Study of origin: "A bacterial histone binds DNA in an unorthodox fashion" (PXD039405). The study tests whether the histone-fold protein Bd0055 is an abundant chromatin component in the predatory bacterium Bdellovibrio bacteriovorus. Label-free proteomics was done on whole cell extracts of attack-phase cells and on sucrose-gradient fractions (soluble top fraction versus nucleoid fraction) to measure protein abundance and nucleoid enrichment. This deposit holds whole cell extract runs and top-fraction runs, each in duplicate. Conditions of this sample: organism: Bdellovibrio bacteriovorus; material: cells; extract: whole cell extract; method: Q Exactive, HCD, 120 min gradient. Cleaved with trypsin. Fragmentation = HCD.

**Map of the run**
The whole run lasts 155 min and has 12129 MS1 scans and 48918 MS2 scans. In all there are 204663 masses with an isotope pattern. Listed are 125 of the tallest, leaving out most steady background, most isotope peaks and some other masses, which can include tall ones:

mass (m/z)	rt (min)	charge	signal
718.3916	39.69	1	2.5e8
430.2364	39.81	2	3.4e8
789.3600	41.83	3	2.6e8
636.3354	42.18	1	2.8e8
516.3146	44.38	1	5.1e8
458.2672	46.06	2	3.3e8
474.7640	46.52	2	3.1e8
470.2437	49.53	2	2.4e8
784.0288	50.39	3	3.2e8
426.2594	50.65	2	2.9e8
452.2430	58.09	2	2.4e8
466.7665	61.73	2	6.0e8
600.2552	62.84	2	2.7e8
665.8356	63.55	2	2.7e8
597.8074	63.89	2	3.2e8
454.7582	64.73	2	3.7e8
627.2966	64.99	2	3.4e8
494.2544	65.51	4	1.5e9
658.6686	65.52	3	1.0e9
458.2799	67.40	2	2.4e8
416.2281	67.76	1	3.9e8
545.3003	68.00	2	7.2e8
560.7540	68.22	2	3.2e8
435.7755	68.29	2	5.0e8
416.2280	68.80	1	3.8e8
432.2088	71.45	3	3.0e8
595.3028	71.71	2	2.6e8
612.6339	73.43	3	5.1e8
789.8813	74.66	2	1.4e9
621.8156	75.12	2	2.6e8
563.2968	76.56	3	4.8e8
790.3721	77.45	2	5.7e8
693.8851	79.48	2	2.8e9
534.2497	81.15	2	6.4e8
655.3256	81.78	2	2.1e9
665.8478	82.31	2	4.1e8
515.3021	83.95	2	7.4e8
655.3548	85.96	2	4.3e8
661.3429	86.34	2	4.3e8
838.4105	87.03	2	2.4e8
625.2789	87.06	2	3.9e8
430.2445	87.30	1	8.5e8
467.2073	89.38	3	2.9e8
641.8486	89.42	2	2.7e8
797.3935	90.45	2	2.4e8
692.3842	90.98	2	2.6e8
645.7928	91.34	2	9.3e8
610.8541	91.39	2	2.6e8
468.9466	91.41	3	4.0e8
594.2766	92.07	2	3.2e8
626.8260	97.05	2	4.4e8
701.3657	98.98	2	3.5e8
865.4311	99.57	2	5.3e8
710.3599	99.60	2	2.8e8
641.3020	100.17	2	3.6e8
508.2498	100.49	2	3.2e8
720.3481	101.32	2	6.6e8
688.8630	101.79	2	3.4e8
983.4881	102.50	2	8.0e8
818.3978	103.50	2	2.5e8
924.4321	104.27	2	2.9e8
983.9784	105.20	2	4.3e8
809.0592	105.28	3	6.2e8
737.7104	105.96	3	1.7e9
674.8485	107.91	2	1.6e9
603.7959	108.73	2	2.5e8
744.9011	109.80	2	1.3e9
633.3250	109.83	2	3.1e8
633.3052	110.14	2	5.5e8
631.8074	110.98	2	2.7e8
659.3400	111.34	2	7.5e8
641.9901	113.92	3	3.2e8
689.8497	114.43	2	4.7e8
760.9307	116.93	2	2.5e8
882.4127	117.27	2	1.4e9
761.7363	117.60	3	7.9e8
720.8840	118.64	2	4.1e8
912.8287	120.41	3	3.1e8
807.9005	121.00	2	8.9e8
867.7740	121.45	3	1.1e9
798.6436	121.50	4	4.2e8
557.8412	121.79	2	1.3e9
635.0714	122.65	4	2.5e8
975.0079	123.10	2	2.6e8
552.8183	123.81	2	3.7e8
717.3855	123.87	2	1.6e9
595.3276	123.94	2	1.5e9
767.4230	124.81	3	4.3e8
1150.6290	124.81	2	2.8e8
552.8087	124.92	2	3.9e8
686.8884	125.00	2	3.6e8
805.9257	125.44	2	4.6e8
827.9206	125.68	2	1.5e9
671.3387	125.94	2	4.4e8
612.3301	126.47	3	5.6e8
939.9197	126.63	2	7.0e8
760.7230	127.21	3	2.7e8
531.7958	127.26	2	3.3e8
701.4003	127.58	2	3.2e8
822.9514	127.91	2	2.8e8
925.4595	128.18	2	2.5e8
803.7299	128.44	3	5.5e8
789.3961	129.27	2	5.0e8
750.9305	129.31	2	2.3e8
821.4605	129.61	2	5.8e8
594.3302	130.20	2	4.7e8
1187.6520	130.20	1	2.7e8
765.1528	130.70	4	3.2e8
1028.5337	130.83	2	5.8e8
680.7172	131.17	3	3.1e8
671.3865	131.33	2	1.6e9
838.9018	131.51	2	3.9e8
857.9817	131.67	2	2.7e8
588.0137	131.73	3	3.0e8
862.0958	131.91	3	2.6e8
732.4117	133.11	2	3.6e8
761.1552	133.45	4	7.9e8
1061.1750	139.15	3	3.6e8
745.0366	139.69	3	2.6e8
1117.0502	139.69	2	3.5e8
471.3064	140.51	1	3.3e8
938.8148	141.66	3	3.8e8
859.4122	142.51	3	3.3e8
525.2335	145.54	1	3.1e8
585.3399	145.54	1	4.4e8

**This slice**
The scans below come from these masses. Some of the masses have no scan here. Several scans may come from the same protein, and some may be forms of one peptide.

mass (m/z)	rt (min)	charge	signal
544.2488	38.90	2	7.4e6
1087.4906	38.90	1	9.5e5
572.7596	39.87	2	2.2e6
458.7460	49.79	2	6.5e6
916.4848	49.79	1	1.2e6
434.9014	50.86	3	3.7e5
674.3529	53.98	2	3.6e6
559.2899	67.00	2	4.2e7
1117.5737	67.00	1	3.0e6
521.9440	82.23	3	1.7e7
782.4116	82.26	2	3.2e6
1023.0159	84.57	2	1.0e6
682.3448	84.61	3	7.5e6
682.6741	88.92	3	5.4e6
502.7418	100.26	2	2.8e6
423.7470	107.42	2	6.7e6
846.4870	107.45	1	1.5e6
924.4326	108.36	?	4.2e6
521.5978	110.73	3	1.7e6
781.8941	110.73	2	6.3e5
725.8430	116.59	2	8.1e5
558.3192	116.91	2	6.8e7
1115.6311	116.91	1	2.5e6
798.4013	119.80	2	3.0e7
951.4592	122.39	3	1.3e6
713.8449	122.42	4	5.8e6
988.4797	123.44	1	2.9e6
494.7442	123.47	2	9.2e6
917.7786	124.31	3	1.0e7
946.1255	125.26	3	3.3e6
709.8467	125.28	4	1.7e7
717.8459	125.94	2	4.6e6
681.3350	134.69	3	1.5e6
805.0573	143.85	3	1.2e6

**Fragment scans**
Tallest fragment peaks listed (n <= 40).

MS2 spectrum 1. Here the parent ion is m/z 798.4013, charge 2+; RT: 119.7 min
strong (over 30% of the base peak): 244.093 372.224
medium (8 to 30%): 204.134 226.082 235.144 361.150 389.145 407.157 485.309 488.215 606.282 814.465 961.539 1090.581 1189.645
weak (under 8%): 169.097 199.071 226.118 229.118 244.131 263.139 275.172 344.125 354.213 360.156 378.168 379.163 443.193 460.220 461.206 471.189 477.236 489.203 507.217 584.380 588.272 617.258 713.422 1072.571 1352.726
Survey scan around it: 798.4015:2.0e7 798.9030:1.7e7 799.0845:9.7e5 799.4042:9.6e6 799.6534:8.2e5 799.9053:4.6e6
Assignments: 204.13 (y2 +GK), 275.17 (y3 +A), 372.22 (y4 +P), 485.31 (y5 +L), 584.38 (y6 +V), 713.42 (y7 +E), 814.47 (y8 +T), 961.54 (y9 +F), 1090.58 (y10 +E), 1189.65 (y11 +V), 1352.73 (y12 +Y), 244.09 (b2 +EN), 407.16 (b3 +Y), 354.21 (y4-18), 1072.57 (y10-18), 226.08 (b2-18), 389.15 (b3-18), 488.22 (b4-18), 489.20 (b4-17), 617.26 (b5-18), 379.16 (a3), 169.10 (internal PA), 226.12 (internal PAG), 229.12 (internal VE), 235.14 (internal YV-28), 263.14 (internal YV), 360.16 (internal EFT-18), 378.17 (internal EFT), 477.24 (internal VEFT)
Possible sequences:
  ENYVEFTEVLPAGK - firm, 99%
Protein: Signal peptidase I (lepB, Q6MPK1)

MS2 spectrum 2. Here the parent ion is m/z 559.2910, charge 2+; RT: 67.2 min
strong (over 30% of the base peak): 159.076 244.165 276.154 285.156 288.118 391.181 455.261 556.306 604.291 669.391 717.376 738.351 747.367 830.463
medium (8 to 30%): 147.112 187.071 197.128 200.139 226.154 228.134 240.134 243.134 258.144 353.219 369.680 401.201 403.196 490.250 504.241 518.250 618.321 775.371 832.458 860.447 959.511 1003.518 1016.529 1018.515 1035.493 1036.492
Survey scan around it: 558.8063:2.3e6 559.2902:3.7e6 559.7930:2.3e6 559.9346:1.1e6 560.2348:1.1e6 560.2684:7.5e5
Assignments: 147.11 (y1 +K), 276.15 (y2 +E), 391.18 (y3 +D), 490.25 (y4 +V), 604.29 (y5 +N), 717.38 (y6 +I), 830.46 (y7 +I), 959.51 (y8 +E), 1016.53 (y9 +G), 159.08 (b2 +TG), 288.12 (b3 +E), 401.20 (b4 +I), 258.14 (y2-18), 187.07 (internal GE), 200.14 (internal IN-28), 228.13 (internal IN), 243.13 (internal EI)
Possible sequences:
  TGEIINVDEK - firm, 99%
Protein: DNA-binding protein HU (Bd0711, Q6MPX7)

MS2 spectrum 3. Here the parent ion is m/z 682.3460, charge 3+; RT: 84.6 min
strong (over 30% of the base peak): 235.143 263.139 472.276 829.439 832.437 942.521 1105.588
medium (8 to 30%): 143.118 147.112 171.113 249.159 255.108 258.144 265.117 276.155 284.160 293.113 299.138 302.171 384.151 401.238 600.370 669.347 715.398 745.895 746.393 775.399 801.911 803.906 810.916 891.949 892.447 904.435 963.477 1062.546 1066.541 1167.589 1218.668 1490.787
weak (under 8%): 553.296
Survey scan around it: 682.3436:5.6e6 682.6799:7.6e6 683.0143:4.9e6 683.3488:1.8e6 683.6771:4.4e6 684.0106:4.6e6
Assignments: 147.11 (y1 +K), 276.16 (y2 +E), 472.28 (y4 +PV), 600.37 (y5 +K), 715.40 (y6 +D), 829.44 (y7 +N), 942.52 (y8 +I), 1105.59 (y9 +Y), 553.30 (y9^2+), 1218.67 (y10 +L), 1490.79 (y13 +NGT), 745.90 (y13^2+), 891.95 (y15^2+ +YE), 263.14 (b2 +VY), 258.14 (y2-18), 235.14 (a2), 265.12 (internal YE-28), 293.11 (internal YE), 746.39 (y13^2+ isotope), 892.45 (y15^2+ isotope)
Possible sequences:
  VYYENGTLYINDKPVEK - firm, 99%
Protein: Signal peptidase I (lepB, Q6MPK1)

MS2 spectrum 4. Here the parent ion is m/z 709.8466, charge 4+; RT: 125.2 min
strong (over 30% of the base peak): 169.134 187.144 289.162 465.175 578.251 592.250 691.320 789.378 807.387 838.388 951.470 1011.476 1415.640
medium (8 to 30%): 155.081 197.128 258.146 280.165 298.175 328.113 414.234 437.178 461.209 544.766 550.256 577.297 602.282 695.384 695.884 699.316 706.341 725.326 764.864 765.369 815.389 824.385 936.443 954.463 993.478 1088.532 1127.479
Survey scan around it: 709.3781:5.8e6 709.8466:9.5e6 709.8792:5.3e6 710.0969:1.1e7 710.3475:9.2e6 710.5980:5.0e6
Assignments: 289.16 (y2 +NR), 461.21 (y4 +GD), 592.25 (y5 +M), 691.32 (y6 +V), 838.39 (y7 +F), 951.47 (y8 +L), 1088.53 (y9 +H), 544.77 (y9^2+), 602.28 (y10^2+ +D), 1415.64 (y12 +PD), 764.86 (y13^2+ +I), 815.39 (y14^2+ +T), 414.23 (b4), 577.30 (b5 +Y), 706.34 (b6 +E), 807.39 (b7 +T), 954.46 (b8 +F), 1011.48 (b9 +G), 699.32 (y12-18^2+), 789.38 (b7-18), 936.44 (b8-18), 155.08 (internal GP), 169.13 (internal PV-28), 197.13 (internal PV), 280.17 (internal PVT-18), 298.18 (internal PVT), 328.11 (internal PDD), 465.18 (internal PDDH), 725.33 (internal PDDHLF), 765.37 (y13^2+ isotope)
Possible sequences:
  KGDIYETFGPVTIPDDHLFVMGDNR - firm, 99%
Protein: Signal peptidase I (lepB, Q6MPK1)

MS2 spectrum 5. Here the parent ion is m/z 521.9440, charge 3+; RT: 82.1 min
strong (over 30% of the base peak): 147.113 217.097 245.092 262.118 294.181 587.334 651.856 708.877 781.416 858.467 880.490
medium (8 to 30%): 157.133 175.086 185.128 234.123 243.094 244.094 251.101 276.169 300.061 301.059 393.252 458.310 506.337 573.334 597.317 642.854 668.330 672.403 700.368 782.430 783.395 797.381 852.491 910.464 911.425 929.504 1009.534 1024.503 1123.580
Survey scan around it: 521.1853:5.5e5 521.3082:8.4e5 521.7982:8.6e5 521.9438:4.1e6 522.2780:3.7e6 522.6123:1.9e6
Assignments: 147.11 (y1 +K), 294.18 (y2 +F), 393.25 (y3 +V), 506.34 (y4 +I), 587.33 (y10^2+), 651.86 (y11^2+ +E), 708.88 (y12^2+ +N), 262.12 (b2 +FN), 276.17 (y2-18), 642.85 (y11-18^2+), 700.37 (y12-17^2+), 245.09 (b2-17), 234.12 (a2), 244.09 (internal NE)
Possible sequences:
  FNEPERGEVIVFK - firm, 99%
Protein: Signal peptidase I (lepB, Q6MPK1)

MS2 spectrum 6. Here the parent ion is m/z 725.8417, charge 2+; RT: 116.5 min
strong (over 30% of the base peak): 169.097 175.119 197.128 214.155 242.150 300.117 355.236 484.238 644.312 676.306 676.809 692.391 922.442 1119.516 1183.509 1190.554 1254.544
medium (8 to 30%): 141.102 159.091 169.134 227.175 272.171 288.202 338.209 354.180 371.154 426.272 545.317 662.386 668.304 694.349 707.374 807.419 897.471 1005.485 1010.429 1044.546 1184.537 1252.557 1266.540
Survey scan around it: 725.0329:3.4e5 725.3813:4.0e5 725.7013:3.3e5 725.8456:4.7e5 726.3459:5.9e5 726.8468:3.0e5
Assignments: 175.12 (y1 +R), 288.20 (y2 +L), 545.32 (y4 +AW), 692.39 (y5 +F), 807.42 (y6 +D), 922.44 (y7 +D), 1183.51 (y9 +NM(ox)), 1254.54 (y10 +A), 676.31 (y11^2+ +P), 197.13 (b2 +VP), 1119.52 (y9-64), 1190.55 (y10-64), 644.31 (y11-64^2+), 169.13 (a2), 159.09 (imm(W)), 676.81 (y11^2+ isotope)
Possible sequences:
  VPANM(ox)DDFAWLR - firm, 99%
Protein: Signal peptidase I (lepB, Q6MPK1)

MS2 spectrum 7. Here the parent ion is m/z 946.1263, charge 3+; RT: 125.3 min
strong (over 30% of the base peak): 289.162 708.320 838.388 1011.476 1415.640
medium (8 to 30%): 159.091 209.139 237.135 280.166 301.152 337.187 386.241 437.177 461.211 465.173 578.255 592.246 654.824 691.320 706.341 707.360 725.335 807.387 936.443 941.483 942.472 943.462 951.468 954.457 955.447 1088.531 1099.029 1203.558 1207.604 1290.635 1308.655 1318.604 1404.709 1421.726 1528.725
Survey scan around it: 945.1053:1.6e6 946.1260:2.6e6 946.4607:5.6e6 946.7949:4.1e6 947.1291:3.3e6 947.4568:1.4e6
Same neutral mass as scan 4, in a different charge state and at about the same time. Recurring here: scan 4's y2, y4, y5, y6, y7, y8, y9 and y12.
Assignments: 289.16 (y2 +NR), 461.21 (y4 +GD), 592.25 (y5 +M), 691.32 (y6 +V), 838.39 (y7 +F), 951.47 (y8 +L), 1088.53 (y9 +H), 1203.56 (y10 +D), 1318.60 (y11 +D), 1415.64 (y12 +P), 708.32 (y12^2+), 1528.73 (y13 +I), 301.15 (b3 +KGD), 706.34 (b6 +IYE), 807.39 (b7 +T), 954.46 (b8 +F), 1011.48 (b9 +G), 1207.60 (b11 +PV), 1308.66 (b12 +T), 654.82 (b12^2+), 1421.73 (b13 +I), 943.46 (b17^2+), 936.44 (b8-18), 1290.64 (b12-18), 1404.71 (b13-17), 465.17 (internal PDDH), 578.26 (internal PDDHL)
Possible sequences:
  KGDIYETFGPVTIPDDHLFVMGDNR - firm, 99%
Protein: Signal peptidase I (lepB, Q6MPK1)

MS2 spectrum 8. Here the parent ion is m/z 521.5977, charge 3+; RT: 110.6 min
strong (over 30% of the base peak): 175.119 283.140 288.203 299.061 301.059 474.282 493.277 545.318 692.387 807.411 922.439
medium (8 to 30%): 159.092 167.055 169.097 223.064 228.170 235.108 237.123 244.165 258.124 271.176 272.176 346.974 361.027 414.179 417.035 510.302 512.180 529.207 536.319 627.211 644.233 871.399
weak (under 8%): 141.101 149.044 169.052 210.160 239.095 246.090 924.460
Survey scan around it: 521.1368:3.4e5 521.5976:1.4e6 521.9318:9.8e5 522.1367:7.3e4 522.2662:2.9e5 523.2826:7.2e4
Against scan 6, the neutral mass is about 112.10 Da heavier. Shared peaks include that scan's y1, y2, y4, y5, y6 and y7.
Assignments: 175.12 (y1 +R), 288.20 (y2 +L), 474.28 (y3 +W), 545.32 (y4 +A), 692.39 (y5 +F), 807.41 (y6 +D), 922.44 (y7 +D), 228.17 (b2 +KV), 510.30 (b5 +PAN), 871.40 (b8 +MDD), 271.18 (y2-17), 210.16 (b2-18), 493.28 (b5-17), 141.10 (internal PA-28), 169.10 (internal PA), 246.09 (internal NM), 258.12 (internal AW), 283.14 (internal PAN), 414.18 (internal PANM), 529.21 (internal PANMD), 644.23 (internal PANMDD), 159.09 (imm(W))
Possible sequences:
  KVPANMDDFAWLR - firm, 99%
Protein: Signal peptidase I (lepB, Q6MPK1)

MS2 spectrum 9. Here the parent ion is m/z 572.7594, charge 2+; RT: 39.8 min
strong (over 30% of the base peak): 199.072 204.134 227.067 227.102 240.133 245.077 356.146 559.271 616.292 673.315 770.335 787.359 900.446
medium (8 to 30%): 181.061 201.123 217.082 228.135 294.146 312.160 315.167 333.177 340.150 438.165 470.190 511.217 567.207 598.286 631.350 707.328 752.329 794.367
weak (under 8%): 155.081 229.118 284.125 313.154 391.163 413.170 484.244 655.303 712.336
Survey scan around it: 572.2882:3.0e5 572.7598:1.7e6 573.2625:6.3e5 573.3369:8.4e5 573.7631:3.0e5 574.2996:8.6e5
Assignments: 204.13 (y2 +KG), 333.18 (y3 +E), 559.27 (y5 +PE), 616.29 (y6 +G), 673.32 (y7 +G), 787.36 (y8 +N), 900.45 (y9 +I), 245.08 (b2 +ED), 315.17 (y3-18), 598.29 (y6-18), 655.30 (y7-18), 770.34 (y8-17), 227.07 (b2-18), 340.15 (b3-18), 511.22 (b5-18), 217.08 (a2), 155.08 (internal GP), 201.12 (internal DI-28), 227.10 (internal PE), 228.14 (internal IN), 229.12 (internal DI), 284.13 (internal GPE), 356.15 (internal PEE), 413.17 (internal GPEE), 484.24 (internal PEEK)
Possible sequences:
  EDINGGPEEKG - firm, 99%
Protein: DNA-binding protein HU (Bd0711, Q6MPX7)

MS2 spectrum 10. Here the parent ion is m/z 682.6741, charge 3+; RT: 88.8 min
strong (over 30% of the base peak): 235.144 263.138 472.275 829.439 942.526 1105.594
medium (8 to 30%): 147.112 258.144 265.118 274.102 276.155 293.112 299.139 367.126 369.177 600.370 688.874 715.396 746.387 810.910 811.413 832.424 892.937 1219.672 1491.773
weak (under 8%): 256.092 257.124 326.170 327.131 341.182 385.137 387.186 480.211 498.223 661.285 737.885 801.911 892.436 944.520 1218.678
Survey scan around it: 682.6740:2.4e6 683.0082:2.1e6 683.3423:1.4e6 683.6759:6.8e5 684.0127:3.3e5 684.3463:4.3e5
Against scan 3, this peptide measures about 0.98 Da heavier. Shared peaks include that scan's y2, y4, y5, y6, y7, y8, y9 and y10. Shifted by that mass, divided by the ion's charge: that scan's y13 to 1491.77, y13^2+ to 746.39, y15^2+ to 892.44.
Assignments: 147.11 (y1 +K), 276.16 (y2 +E), 472.28 (y4 +PV), 600.37 (y5 +K), 715.40 (y6 +D), 829.44 (y7 +N), 942.53 (y8 +I), 1105.59 (y9 +Y), 1218.68 (y10 +L), 688.87 (y12^2+ +GT), 1491.77 (y13 +N(deam)), 746.39 (y13^2+), 810.91 (y14^2+ +E), 892.44 (y15^2+ +Y), 263.14 (b2 +VY), 258.14 (y2-18), 801.91 (y14-18^2+), 235.14 (a2), 256.09 (internal N(deam)GT-18), 265.12 (internal YE-28), 274.10 (internal N(deam)GT), 293.11 (internal YE), 299.14 (internal YY-28), 326.17 (internal PVE), 327.13 (internal YY), 341.18 (internal DKP), 387.19 (internal N(deam)GTL), 811.41 (y14^2+ isotope), 892.94 (y15^2+ isotope), 1219.67 (y10 isotope)
Possible sequences:
  VYYEN(deam)GTLYINDKPVEK - firm, 99%
Protein: Signal peptidase I (lepB, Q6MPK1)

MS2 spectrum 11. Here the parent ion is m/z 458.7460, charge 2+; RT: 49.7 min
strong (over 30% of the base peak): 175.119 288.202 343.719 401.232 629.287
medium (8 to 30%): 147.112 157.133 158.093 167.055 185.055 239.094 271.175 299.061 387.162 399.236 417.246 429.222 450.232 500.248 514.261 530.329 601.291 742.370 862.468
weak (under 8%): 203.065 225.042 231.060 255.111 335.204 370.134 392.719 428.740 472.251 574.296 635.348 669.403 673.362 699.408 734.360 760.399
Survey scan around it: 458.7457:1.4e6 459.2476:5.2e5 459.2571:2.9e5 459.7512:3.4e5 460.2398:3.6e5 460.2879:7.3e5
Assignments: 175.12 (y1 +R), 288.20 (y2 +I), 417.25 (y3 +E), 530.33 (y4 +I), 343.72 (y5^2+ +R), 401.23 (y6^2+ +D), 231.06 (b2 +DD), 387.16 (b3 +R), 500.25 (b4 +I), 629.29 (b5 +E), 742.37 (b6 +I), 158.09 (y1-17), 271.18 (y2-17), 399.24 (y3-18), 669.40 (y5-17), 335.20 (y5-17^2+), 392.72 (y6-17^2+), 370.13 (b3-17), 203.07 (a2), 472.25 (a4), 601.29 (a5), 450.23 (precursor-17^2+), 514.26 (internal DRIE)
Possible sequences:
  DDRIEIR - firm, 99%
Protein: DNA-binding protein HU (Bd0711, Q6MPX7)

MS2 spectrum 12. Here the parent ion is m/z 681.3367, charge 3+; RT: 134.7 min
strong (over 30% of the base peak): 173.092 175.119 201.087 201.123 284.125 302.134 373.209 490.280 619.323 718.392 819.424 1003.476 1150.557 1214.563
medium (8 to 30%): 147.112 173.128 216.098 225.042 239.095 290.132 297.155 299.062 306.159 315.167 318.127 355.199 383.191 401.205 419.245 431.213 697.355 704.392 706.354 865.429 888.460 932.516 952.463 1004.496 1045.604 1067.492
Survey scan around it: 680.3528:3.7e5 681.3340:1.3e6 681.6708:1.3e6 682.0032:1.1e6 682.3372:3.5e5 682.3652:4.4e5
Assignments: 175.12 (y1 +R), 306.16 (y2 +M), 419.25 (y3 +L), 490.28 (y4 +A), 619.32 (y5 +E), 718.39 (y6 +V), 865.43 (y7 +M(ox)), 952.46 (y8 +S), 1067.49 (y9 +D), 1214.56 (y10 +F), 201.09 (b2 +AE), 302.13 (b3 +T), 401.21 (b4 +V), 888.46 (y8-64), 1150.56 (y10-64), 284.13 (b3-18), 383.19 (b4-18), 697.36 (b7-18), 173.09 (a2), 373.21 (a4), 173.13 (internal TV-28), 201.12 (internal TV), 216.10 (internal NT), 297.16 (internal VNT-18), 315.17 (internal VNT)
Possible sequences:
  AETVVNTIFDSM(ox)VEALMR - firm, 99%
Protein: DNA-binding protein HU (Bd0711, Q6MPX7)
Likely also present: MWLIIFPEGTR, 2+, precursor 681.87. Ions: 318.13 (b2), 431.21 (b3), 706.35 (y6), 932.52 (y8), 1045.60 (y9)

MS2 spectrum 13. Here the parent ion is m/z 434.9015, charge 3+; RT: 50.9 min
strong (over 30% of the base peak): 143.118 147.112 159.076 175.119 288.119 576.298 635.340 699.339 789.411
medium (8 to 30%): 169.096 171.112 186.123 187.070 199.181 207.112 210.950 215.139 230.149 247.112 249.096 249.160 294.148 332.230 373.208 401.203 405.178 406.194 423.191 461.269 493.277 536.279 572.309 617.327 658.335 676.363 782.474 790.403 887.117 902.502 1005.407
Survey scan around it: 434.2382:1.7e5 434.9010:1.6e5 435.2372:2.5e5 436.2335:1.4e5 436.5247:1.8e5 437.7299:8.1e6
Compared with scan 2, this peptide measures about 185.12 Da heavier. Shared peaks include scan 2's b2, b3, b4 and y1. Shifted by that mass: scan 2's y2 to 461.27 (y3 here), y3 to 576.30 (y4 here), y5 to 789.41 (y6 here), y6 to 902.50 (y7 here).
Assignments: 147.11 (y1 +K), 332.23 (y2 +K(cam)), 461.27 (y3 +E), 576.30 (y4 +D), 789.41 (y6 +NV), 902.50 (y7 +I), 159.08 (b2 +TG), 288.12 (b3 +E), 401.20 (b4 +I), 658.34 (y5-17), 373.21 (a4)
Possible sequences:
  TGEIINVDEK(cam)K - fair, 75%
Protein: DNA-binding protein HU (Bd0711, Q6MPX7), if the peptide is right

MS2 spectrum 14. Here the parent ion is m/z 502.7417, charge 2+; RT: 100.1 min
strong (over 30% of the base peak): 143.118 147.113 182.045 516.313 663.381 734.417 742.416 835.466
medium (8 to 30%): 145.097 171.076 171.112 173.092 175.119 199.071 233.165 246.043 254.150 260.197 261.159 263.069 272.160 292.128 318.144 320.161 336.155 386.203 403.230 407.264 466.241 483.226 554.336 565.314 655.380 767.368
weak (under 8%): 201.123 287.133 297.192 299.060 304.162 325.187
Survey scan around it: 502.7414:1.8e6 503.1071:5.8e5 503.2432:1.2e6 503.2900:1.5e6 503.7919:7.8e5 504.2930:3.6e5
Assignments: 147.11 (y1 +K), 260.20 (y2 +I), 407.26 (y3 +F), 554.34 (y4 +F), 655.38 (y5 +T), 742.42 (y6 +S), 263.07 (b2 +DM(ox)), 199.07 (b2-64)
Possible sequences:
  DM(ox)STFFIK - firm, 99%
Protein: Signal peptidase I (lepB, Q6MPK1)
Likely also present: GITAFIVER, 2+, precursor 503.29. Ions: 171.11 (b2), 175.12 (y1), 272.16 (b3), 304.16 (y2), 403.23 (y3), 516.31 (y4), 663.38 (y5), 734.42 (y6), 835.47 (y7)

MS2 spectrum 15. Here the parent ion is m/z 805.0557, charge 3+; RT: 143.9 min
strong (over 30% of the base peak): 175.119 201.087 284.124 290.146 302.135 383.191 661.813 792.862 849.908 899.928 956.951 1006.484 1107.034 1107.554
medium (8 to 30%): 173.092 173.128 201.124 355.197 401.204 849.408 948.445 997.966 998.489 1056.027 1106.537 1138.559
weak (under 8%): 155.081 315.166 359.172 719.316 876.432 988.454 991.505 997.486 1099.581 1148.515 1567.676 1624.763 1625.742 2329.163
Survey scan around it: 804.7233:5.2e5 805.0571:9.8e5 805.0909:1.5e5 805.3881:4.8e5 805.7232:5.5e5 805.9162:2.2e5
Assignments: 175.12 (y1 +R), 290.15 (y2 +D), 876.43 (y7), 661.81 (y11^2+), 792.86 (y13^2+ +FD), 849.41 (y14^2+ +I), 899.93 (y15^2+ +T), 956.95 (y16^2+ +N), 1006.48 (y17^2+ +V), 1056.03 (y18^2+ +V), 1106.54 (y19^2+ +T), 201.09 (b2 +AE), 302.14 (b3 +T), 401.20 (b4 +V), 988.45 (y8-17), 1567.68 (y13-17), 948.45 (y16-17^2+), 997.49 (y17-18^2+), 997.97 (y17-17^2+), 284.12 (b3-18), 383.19 (b4-18), 173.09 (a2), 173.13 (internal TV-28), 201.12 (internal TV), 315.17 (internal VNT), 849.91 (y14^2+ isotope), 1107.03 (y19^2+ isotope)
Possible sequences:
  AETVVNTIFDSMVEALMRDDR with an M+1 precursor - firm, 99%
Protein: DNA-binding protein HU (Bd0711, Q6MPX7)

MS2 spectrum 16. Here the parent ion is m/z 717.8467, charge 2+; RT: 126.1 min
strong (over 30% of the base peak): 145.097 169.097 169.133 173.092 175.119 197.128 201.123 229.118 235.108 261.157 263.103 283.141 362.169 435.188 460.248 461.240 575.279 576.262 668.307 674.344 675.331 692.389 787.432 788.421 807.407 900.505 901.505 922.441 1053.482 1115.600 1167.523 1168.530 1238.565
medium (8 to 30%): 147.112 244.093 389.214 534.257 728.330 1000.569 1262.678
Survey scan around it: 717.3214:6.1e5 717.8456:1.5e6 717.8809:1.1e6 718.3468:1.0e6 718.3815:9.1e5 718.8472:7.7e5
Compared with scan 6, this peptide measures about 15.99 Da lighter. Shared peaks include that scan's b2, y1, y5, y6 and y7. Moved by the same mass, divided by the ion's charge: scan 6's y9 to 1167.52, y10 to 1238.57, y11^2+ to 668.31.
Assignments: 175.12 (y1 +R), 692.39 (y5), 807.41 (y6 +D), 922.44 (y7 +D), 1053.48 (y8 +M), 1167.52 (y9 +N), 1238.57 (y10 +A), 668.31 (y11^2+ +P), 197.13 (b2 +VP), 169.13 (a2), 283.14 (internal PAN), 1168.53 (y9 isotope)
Possible sequences:
  VPANMDDFAWLR - firm, 99%
Protein: Signal peptidase I (lepB, Q6MPK1)

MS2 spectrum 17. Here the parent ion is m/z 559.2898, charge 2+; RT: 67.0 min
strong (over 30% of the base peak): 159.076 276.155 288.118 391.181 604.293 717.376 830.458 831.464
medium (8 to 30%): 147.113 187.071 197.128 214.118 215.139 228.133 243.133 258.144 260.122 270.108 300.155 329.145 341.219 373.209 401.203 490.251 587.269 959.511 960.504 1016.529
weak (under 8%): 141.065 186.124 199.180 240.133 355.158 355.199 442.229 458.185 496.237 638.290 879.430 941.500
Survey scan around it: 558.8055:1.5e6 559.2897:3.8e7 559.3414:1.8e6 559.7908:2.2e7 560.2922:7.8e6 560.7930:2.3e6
Same precursor as scan 2 and at about the same time. The peaks in common include that scan's y2, y3, y4, y5, y6, y7, y8 and y9.
Assignments: 147.11 (y1 +K), 276.16 (y2 +E), 391.18 (y3 +D), 490.25 (y4 +V), 604.29 (y5 +N), 717.38 (y6 +I), 830.46 (y7 +I), 959.51 (y8 +E), 1016.53 (y9 +G), 159.08 (b2 +TG), 288.12 (b3 +E), 401.20 (b4 +I), 258.14 (y2-18), 587.27 (y5-17), 941.50 (y8-18), 141.07 (b2-18), 270.11 (b3-18), 260.12 (a3), 373.21 (a4), 186.12 (internal NV-28), 187.07 (internal GE), 214.12 (internal NV), 215.14 (internal EI-28), 228.13 (internal IN), 243.13 (internal EI), 300.16 (internal GEI), 329.15 (internal NVD), 341.22 (internal IIN), 442.23 (internal INVD), 458.19 (internal NVDE), 831.46 (y7 isotope)
Possible sequences:
  TGEIINVDEK - firm, 99%
Protein: DNA-binding protein HU (Bd0711, Q6MPX7)

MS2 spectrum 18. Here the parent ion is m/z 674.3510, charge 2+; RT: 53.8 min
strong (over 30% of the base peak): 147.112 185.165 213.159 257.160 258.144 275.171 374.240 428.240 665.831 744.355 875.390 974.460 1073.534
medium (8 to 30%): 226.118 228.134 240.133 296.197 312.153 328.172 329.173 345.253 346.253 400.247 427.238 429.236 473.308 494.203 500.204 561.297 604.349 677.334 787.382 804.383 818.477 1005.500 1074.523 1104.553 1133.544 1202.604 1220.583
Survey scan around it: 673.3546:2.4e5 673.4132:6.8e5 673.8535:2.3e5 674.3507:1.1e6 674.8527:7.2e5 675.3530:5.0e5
Assignments: 147.11 (y1 +K), 275.17 (y2 +Q), 374.24 (y3 +V), 473.31 (y4 +V), 604.35 (y5 +M), 818.48 (y7 +TI), 1104.55 (y10 +DGN), 744.36 (b7), 875.39 (b8 +M), 974.46 (b9 +V), 1073.53 (b10 +V), 257.16 (y2-18), 258.14 (y2-17), 226.12 (b2-18), 665.83 (precursor-17^2+), 228.13 (internal VQ)
Possible sequences:
  KDDGNTIMVVQK - firm, 99%
Protein: Outer membrane lipoprotein SlyB (slyB, P0A906, Escherichia coli)

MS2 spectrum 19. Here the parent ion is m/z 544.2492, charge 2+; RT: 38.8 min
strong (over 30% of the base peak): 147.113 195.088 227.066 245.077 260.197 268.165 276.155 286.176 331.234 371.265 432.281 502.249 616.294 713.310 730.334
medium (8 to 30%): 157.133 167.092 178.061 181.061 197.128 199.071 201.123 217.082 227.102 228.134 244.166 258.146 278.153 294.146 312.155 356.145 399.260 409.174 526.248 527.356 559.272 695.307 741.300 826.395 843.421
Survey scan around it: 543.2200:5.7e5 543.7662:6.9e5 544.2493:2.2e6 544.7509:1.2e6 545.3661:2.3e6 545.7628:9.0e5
Against scan 9, the neutral mass is about 57.02 Da lighter. Shared peaks include that scan's b2. Moved by the same mass: that scan's y2 to 147.11 (y1 here), y3 to 276.16 (y2 here), y5 to 502.25 (y4 here), y6 to 559.27 (y5 here), y7 to 616.29 (y6 here).
Assignments: 147.11 (y1 +K), 276.16 (y2 +E), 502.25 (y4 +PE), 559.27 (y5 +G), 616.29 (y6 +G), 730.33 (y7 +N), 843.42 (y8 +I), 245.08 (b2 +ED), 258.15 (y2-18), 713.31 (y7-17), 826.40 (y8-17), 227.07 (b2-18), 217.08 (a2), 227.10 (internal PE), 228.13 (internal IN), 356.15 (internal PEE)
Possible sequences:
  EDINGGPEEK - firm, 99%
Protein: DNA-binding protein HU (Bd0711, Q6MPX7)

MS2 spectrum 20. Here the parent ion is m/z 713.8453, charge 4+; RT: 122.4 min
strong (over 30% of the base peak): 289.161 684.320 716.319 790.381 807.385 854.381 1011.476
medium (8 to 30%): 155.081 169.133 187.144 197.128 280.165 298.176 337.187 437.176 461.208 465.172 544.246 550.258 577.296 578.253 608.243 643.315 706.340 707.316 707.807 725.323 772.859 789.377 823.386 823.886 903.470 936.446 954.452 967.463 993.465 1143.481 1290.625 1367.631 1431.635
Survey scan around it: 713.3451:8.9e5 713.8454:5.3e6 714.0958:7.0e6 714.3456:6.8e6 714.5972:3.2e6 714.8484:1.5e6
Relative to scan 4, the neutral mass is about 15.99 Da heavier. Recurring here: that scan's b5, b6, b7, b8, b9, y2 and y4. Shifted by that mass: that scan's y5 to 608.24, y6 to 707.32, y7 to 854.38, y8 to 967.46, y12 to 1431.64.
Assignments: 289.16 (y2 +NR), 461.21 (y4 +GD), 608.24 (y5 +M(ox)), 707.32 (y6 +V), 854.38 (y7 +F), 967.46 (y8 +L), 1431.64 (y12), 716.32 (y12^2+), 772.86 (y13^2+ +I), 823.39 (y14^2+ +T), 577.30 (b5), 706.34 (b6 +E), 807.39 (b7 +T), 954.45 (b8 +F), 1011.48 (b9 +G), 643.32 (y6-64), 790.38 (y7-64), 903.47 (y8-64), 544.25 (y9-17^2+), 1367.63 (y12-64), 684.32 (y12-64^2+), 707.81 (y12-17^2+), 789.38 (b7-18), 936.45 (b8-18), 993.47 (b9-18), 1290.63 (b12-18), 155.08 (internal GP), 169.13 (internal PV-28), 197.13 (internal PV), 280.17 (internal PVT-18), 298.18 (internal PVT), 465.17 (internal PDDH), 578.25 (internal PDDHL), 725.32 (internal PDDHLF), 823.89 (y14^2+ isotope)
Possible sequences:
  KGDIYETFGPVTIPDDHLFVM(ox)GDNR - firm, 99%
Protein: Signal peptidase I (lepB, Q6MPK1)

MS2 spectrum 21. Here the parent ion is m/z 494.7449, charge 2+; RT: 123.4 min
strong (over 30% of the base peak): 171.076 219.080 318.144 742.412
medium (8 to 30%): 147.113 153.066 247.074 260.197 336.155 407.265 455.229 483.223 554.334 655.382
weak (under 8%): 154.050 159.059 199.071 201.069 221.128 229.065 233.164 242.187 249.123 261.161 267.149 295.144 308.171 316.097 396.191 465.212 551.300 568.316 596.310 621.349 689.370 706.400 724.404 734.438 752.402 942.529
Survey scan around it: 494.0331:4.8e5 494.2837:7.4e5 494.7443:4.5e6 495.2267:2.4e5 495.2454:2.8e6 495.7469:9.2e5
Relative to scan 14, the neutral mass is about 15.99 Da lighter. The peaks in common include that scan's y1, y2, y3, y4, y5 and y6. Moved by the same mass: scan 14's b2 to 247.07.
Assignments: 147.11 (y1 +K), 260.20 (y2 +I), 407.27 (y3 +F), 554.33 (y4 +F), 655.38 (y5 +T), 742.41 (y6 +S), 247.07 (b2 +DM), 242.19 (y2-18), 724.40 (y6-18), 229.07 (b2-18), 316.10 (b3-18), 219.08 (a2), 221.13 (internal TF-28), 233.16 (internal FI-28), 249.12 (internal TF), 261.16 (internal FI), 267.15 (internal FF-28), 295.14 (internal FF), 318.14 (internal STF-18), 336.16 (internal STF), 396.19 (internal TFF), 483.22 (internal STFF)
Possible sequences:
  DMSTFFIK - firm, 99%
Protein: Signal peptidase I (lepB, Q6MPK1)

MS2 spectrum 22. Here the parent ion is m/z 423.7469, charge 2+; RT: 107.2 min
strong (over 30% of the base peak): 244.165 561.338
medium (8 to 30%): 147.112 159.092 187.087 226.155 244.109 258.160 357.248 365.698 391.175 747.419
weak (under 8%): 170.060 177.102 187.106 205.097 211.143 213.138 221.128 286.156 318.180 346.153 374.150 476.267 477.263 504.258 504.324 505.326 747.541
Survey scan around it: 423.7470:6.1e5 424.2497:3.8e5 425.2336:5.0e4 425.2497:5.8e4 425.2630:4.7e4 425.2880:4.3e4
Assignments: 147.11 (y1 +K), 244.17 (y2 +P), 357.25 (y3 +L), 504.32 (y4 +F), 561.34 (y5 +G), 747.42 (y6 +W), 286.16 (b2 +VW), 226.16 (y2-18), 365.70 (y6-17^2+), 258.16 (a2), 177.10 (internal GF-28), 205.10 (internal GF), 211.14 (internal LP), 244.11 (internal WG), 318.18 (internal GFL), 391.18 (internal WGF), 504.26 (internal WGFL), 159.09 (imm(W))
Possible sequences:
  VWGFLPK - firm, 99%
Protein: Signal peptidase I (lepB, Q6MPK1)

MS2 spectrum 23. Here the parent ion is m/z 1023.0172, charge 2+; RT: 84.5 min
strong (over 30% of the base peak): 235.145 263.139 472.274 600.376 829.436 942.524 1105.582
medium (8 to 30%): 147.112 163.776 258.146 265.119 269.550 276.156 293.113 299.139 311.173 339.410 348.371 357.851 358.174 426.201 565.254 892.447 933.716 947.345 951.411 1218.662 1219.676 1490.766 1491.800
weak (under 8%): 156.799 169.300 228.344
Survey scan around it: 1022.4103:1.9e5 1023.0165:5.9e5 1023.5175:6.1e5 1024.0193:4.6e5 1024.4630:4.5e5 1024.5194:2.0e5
The same neutral mass as scan 3, in a different charge state and at about the same time. The peaks in common include that scan's y2, y4, y5, y7, y8, y9, y10 and y13.
Assignments: 147.11 (y1 +K), 276.16 (y2 +E), 472.27 (y4 +PV), 600.38 (y5 +K), 829.44 (y7 +ND), 942.52 (y8 +I), 1105.58 (y9 +Y), 1218.66 (y10 +L), 1490.77 (y13 +NGT), 263.14 (b2 +VY), 426.20 (b3 +Y), 258.15 (y2-18), 235.15 (a2), 265.12 (internal YE-28), 293.11 (internal YE), 358.17 (internal NDK)
Possible sequences:
  VYYENGTLYINDKPVEK - firm, 99%
Protein: Signal peptidase I (lepB, Q6MPK1)

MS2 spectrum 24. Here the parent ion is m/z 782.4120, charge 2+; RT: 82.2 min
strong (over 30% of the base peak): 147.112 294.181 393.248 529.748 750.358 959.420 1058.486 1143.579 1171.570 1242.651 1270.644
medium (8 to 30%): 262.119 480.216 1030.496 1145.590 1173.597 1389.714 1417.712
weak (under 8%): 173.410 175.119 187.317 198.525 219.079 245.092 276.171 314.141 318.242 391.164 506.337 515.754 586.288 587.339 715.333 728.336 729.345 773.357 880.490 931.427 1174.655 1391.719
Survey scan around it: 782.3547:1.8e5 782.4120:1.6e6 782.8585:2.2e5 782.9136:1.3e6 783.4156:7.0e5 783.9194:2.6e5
Same neutral mass as scan 5, at another charge and at about the same time. Recurring here: that scan's b2, y1, y2, y3, y4 and y10^2+.
Assignments: 147.11 (y1 +K), 294.18 (y2 +F), 393.25 (y3 +V), 506.34 (y4 +I), 587.34 (y10^2+), 262.12 (b2 +FN), 391.16 (b3 +E), 773.36 (b6 +PER), 959.42 (b8 +GE), 480.22 (b8^2+), 1058.49 (b9 +V), 529.75 (b9^2+), 1171.57 (b10 +I), 586.29 (b10^2+), 1270.64 (b11 +V), 1417.71 (b12 +F), 276.17 (y2-18), 245.09 (b2-17), 931.43 (a8), 1030.50 (a9), 1143.58 (a10), 1242.65 (a11), 1389.71 (a12)
Possible sequences:
  FNEPERGEVIVFK - firm, 99%
Protein: Signal peptidase I (lepB, Q6MPK1)

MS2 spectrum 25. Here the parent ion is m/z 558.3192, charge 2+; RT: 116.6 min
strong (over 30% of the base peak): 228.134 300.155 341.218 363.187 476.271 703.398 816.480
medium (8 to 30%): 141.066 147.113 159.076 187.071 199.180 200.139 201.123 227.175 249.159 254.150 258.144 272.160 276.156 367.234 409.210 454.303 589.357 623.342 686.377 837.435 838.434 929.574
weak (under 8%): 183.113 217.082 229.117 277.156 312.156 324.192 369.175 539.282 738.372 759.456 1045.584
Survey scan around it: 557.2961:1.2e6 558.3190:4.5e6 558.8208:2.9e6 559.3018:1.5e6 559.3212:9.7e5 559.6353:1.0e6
Assignments: 147.11 (y1 +K), 276.16 (y2 +E), 363.19 (y3 +S), 476.27 (y4 +I), 589.36 (y5 +L), 703.40 (y6 +N), 816.48 (y7 +I), 929.57 (y8 +L), 187.07 (b2 +AD), 300.16 (b3 +L), 258.14 (y2-18), 686.38 (y6-17), 623.34 (b6-17), 159.08 (a2), 272.16 (a3), 183.11 (internal IS-18), 199.18 (internal LI-28), 200.14 (internal IN-28), 201.12 (internal IS), 217.08 (internal SE), 227.18 (internal LI), 228.13 (internal IN), 229.12 (internal DL), 341.22 (internal LIN), 454.30 (internal LINL)
Possible sequences:
  ADLINLISEK - firm, 99%
Protein: DNA-binding protein HU (Bd0711, Q6MPX7)

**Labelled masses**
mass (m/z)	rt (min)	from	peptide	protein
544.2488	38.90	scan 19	EDINGGPEEK	DNA-binding protein HU (Q6MPX7)
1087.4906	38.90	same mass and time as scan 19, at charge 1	EDINGGPEEK	DNA-binding protein HU (Q6MPX7)
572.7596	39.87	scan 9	EDINGGPEEKG	DNA-binding protein HU (Q6MPX7)
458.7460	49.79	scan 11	DDRIEIR	DNA-binding protein HU (Q6MPX7)
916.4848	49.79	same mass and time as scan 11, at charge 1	DDRIEIR	DNA-binding protein HU (Q6MPX7)
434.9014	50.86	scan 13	TGEIINVDEK(cam)K (uncertain)	DNA-binding protein HU (Q6MPX7), if the peptide is right
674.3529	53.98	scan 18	KDDGNTIMVVQK	slyB
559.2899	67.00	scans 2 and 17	TGEIINVDEK	DNA-binding protein HU (Q6MPX7)
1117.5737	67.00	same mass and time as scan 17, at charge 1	TGEIINVDEK	DNA-binding protein HU (Q6MPX7)
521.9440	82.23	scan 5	FNEPERGEVIVFK	lepB
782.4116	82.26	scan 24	FNEPERGEVIVFK	lepB
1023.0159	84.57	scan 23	VYYENGTLYINDKPVEK	lepB
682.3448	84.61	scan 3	VYYENGTLYINDKPVEK	lepB
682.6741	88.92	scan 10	VYYEN(deam)GTLYINDKPVEK	lepB
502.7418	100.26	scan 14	DM(ox)STFFIK	lepB
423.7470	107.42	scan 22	VWGFLPK	lepB
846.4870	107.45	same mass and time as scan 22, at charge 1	VWGFLPK	lepB
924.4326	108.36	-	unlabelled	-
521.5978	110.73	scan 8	KVPANMDDFAWLR	lepB
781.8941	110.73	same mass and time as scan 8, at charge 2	KVPANMDDFAWLR	lepB
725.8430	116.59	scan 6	VPANM(ox)DDFAWLR	lepB
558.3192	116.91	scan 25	ADLINLISEK	DNA-binding protein HU (Q6MPX7)
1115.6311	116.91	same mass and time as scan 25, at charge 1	ADLINLISEK	DNA-binding protein HU (Q6MPX7)
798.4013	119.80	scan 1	ENYVEFTEVLPAGK	lepB
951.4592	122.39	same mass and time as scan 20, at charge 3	KGDIYETFGPVTIPDDHLFVM(ox)GDNR	lepB
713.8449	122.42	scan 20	KGDIYETFGPVTIPDDHLFVM(ox)GDNR	lepB
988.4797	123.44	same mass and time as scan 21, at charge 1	DMSTFFIK	lepB
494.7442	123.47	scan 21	DMSTFFIK	lepB
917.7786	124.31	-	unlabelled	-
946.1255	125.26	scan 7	KGDIYETFGPVTIPDDHLFVMGDNR	lepB
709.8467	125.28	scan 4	KGDIYETFGPVTIPDDHLFVMGDNR	lepB
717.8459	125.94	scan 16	VPANMDDFAWLR	lepB
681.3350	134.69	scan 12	AETVVNTIFDSM(ox)VEALMR	DNA-binding protein HU (Q6MPX7)
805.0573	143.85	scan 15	AETVVNTIFDSMVEALMRDDR with an M+1 precursor	DNA-binding protein HU (Q6MPX7)

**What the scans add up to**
- Scans 1, 3, 4, 5, 6, 7, 8, 10, 14, 16, 20, 21, 22, 23 and 24: 8 peptides of Signal peptidase I (lepB, Q6MPK1). These scans cover residues 80-92, 96-103, 113-142, 157-170, 184-208 and 216-222 of its 262 residues.
- Scans 2, 9, 11, 12, 15, 17, 19 and 25: 7 peptides of DNA-binding protein HU (Bd0711, Q6MPX7). These scans cover residues 4-13, 21-45, 65-74 and 87-97 of its 97 residues. Scan 13 may belong here too.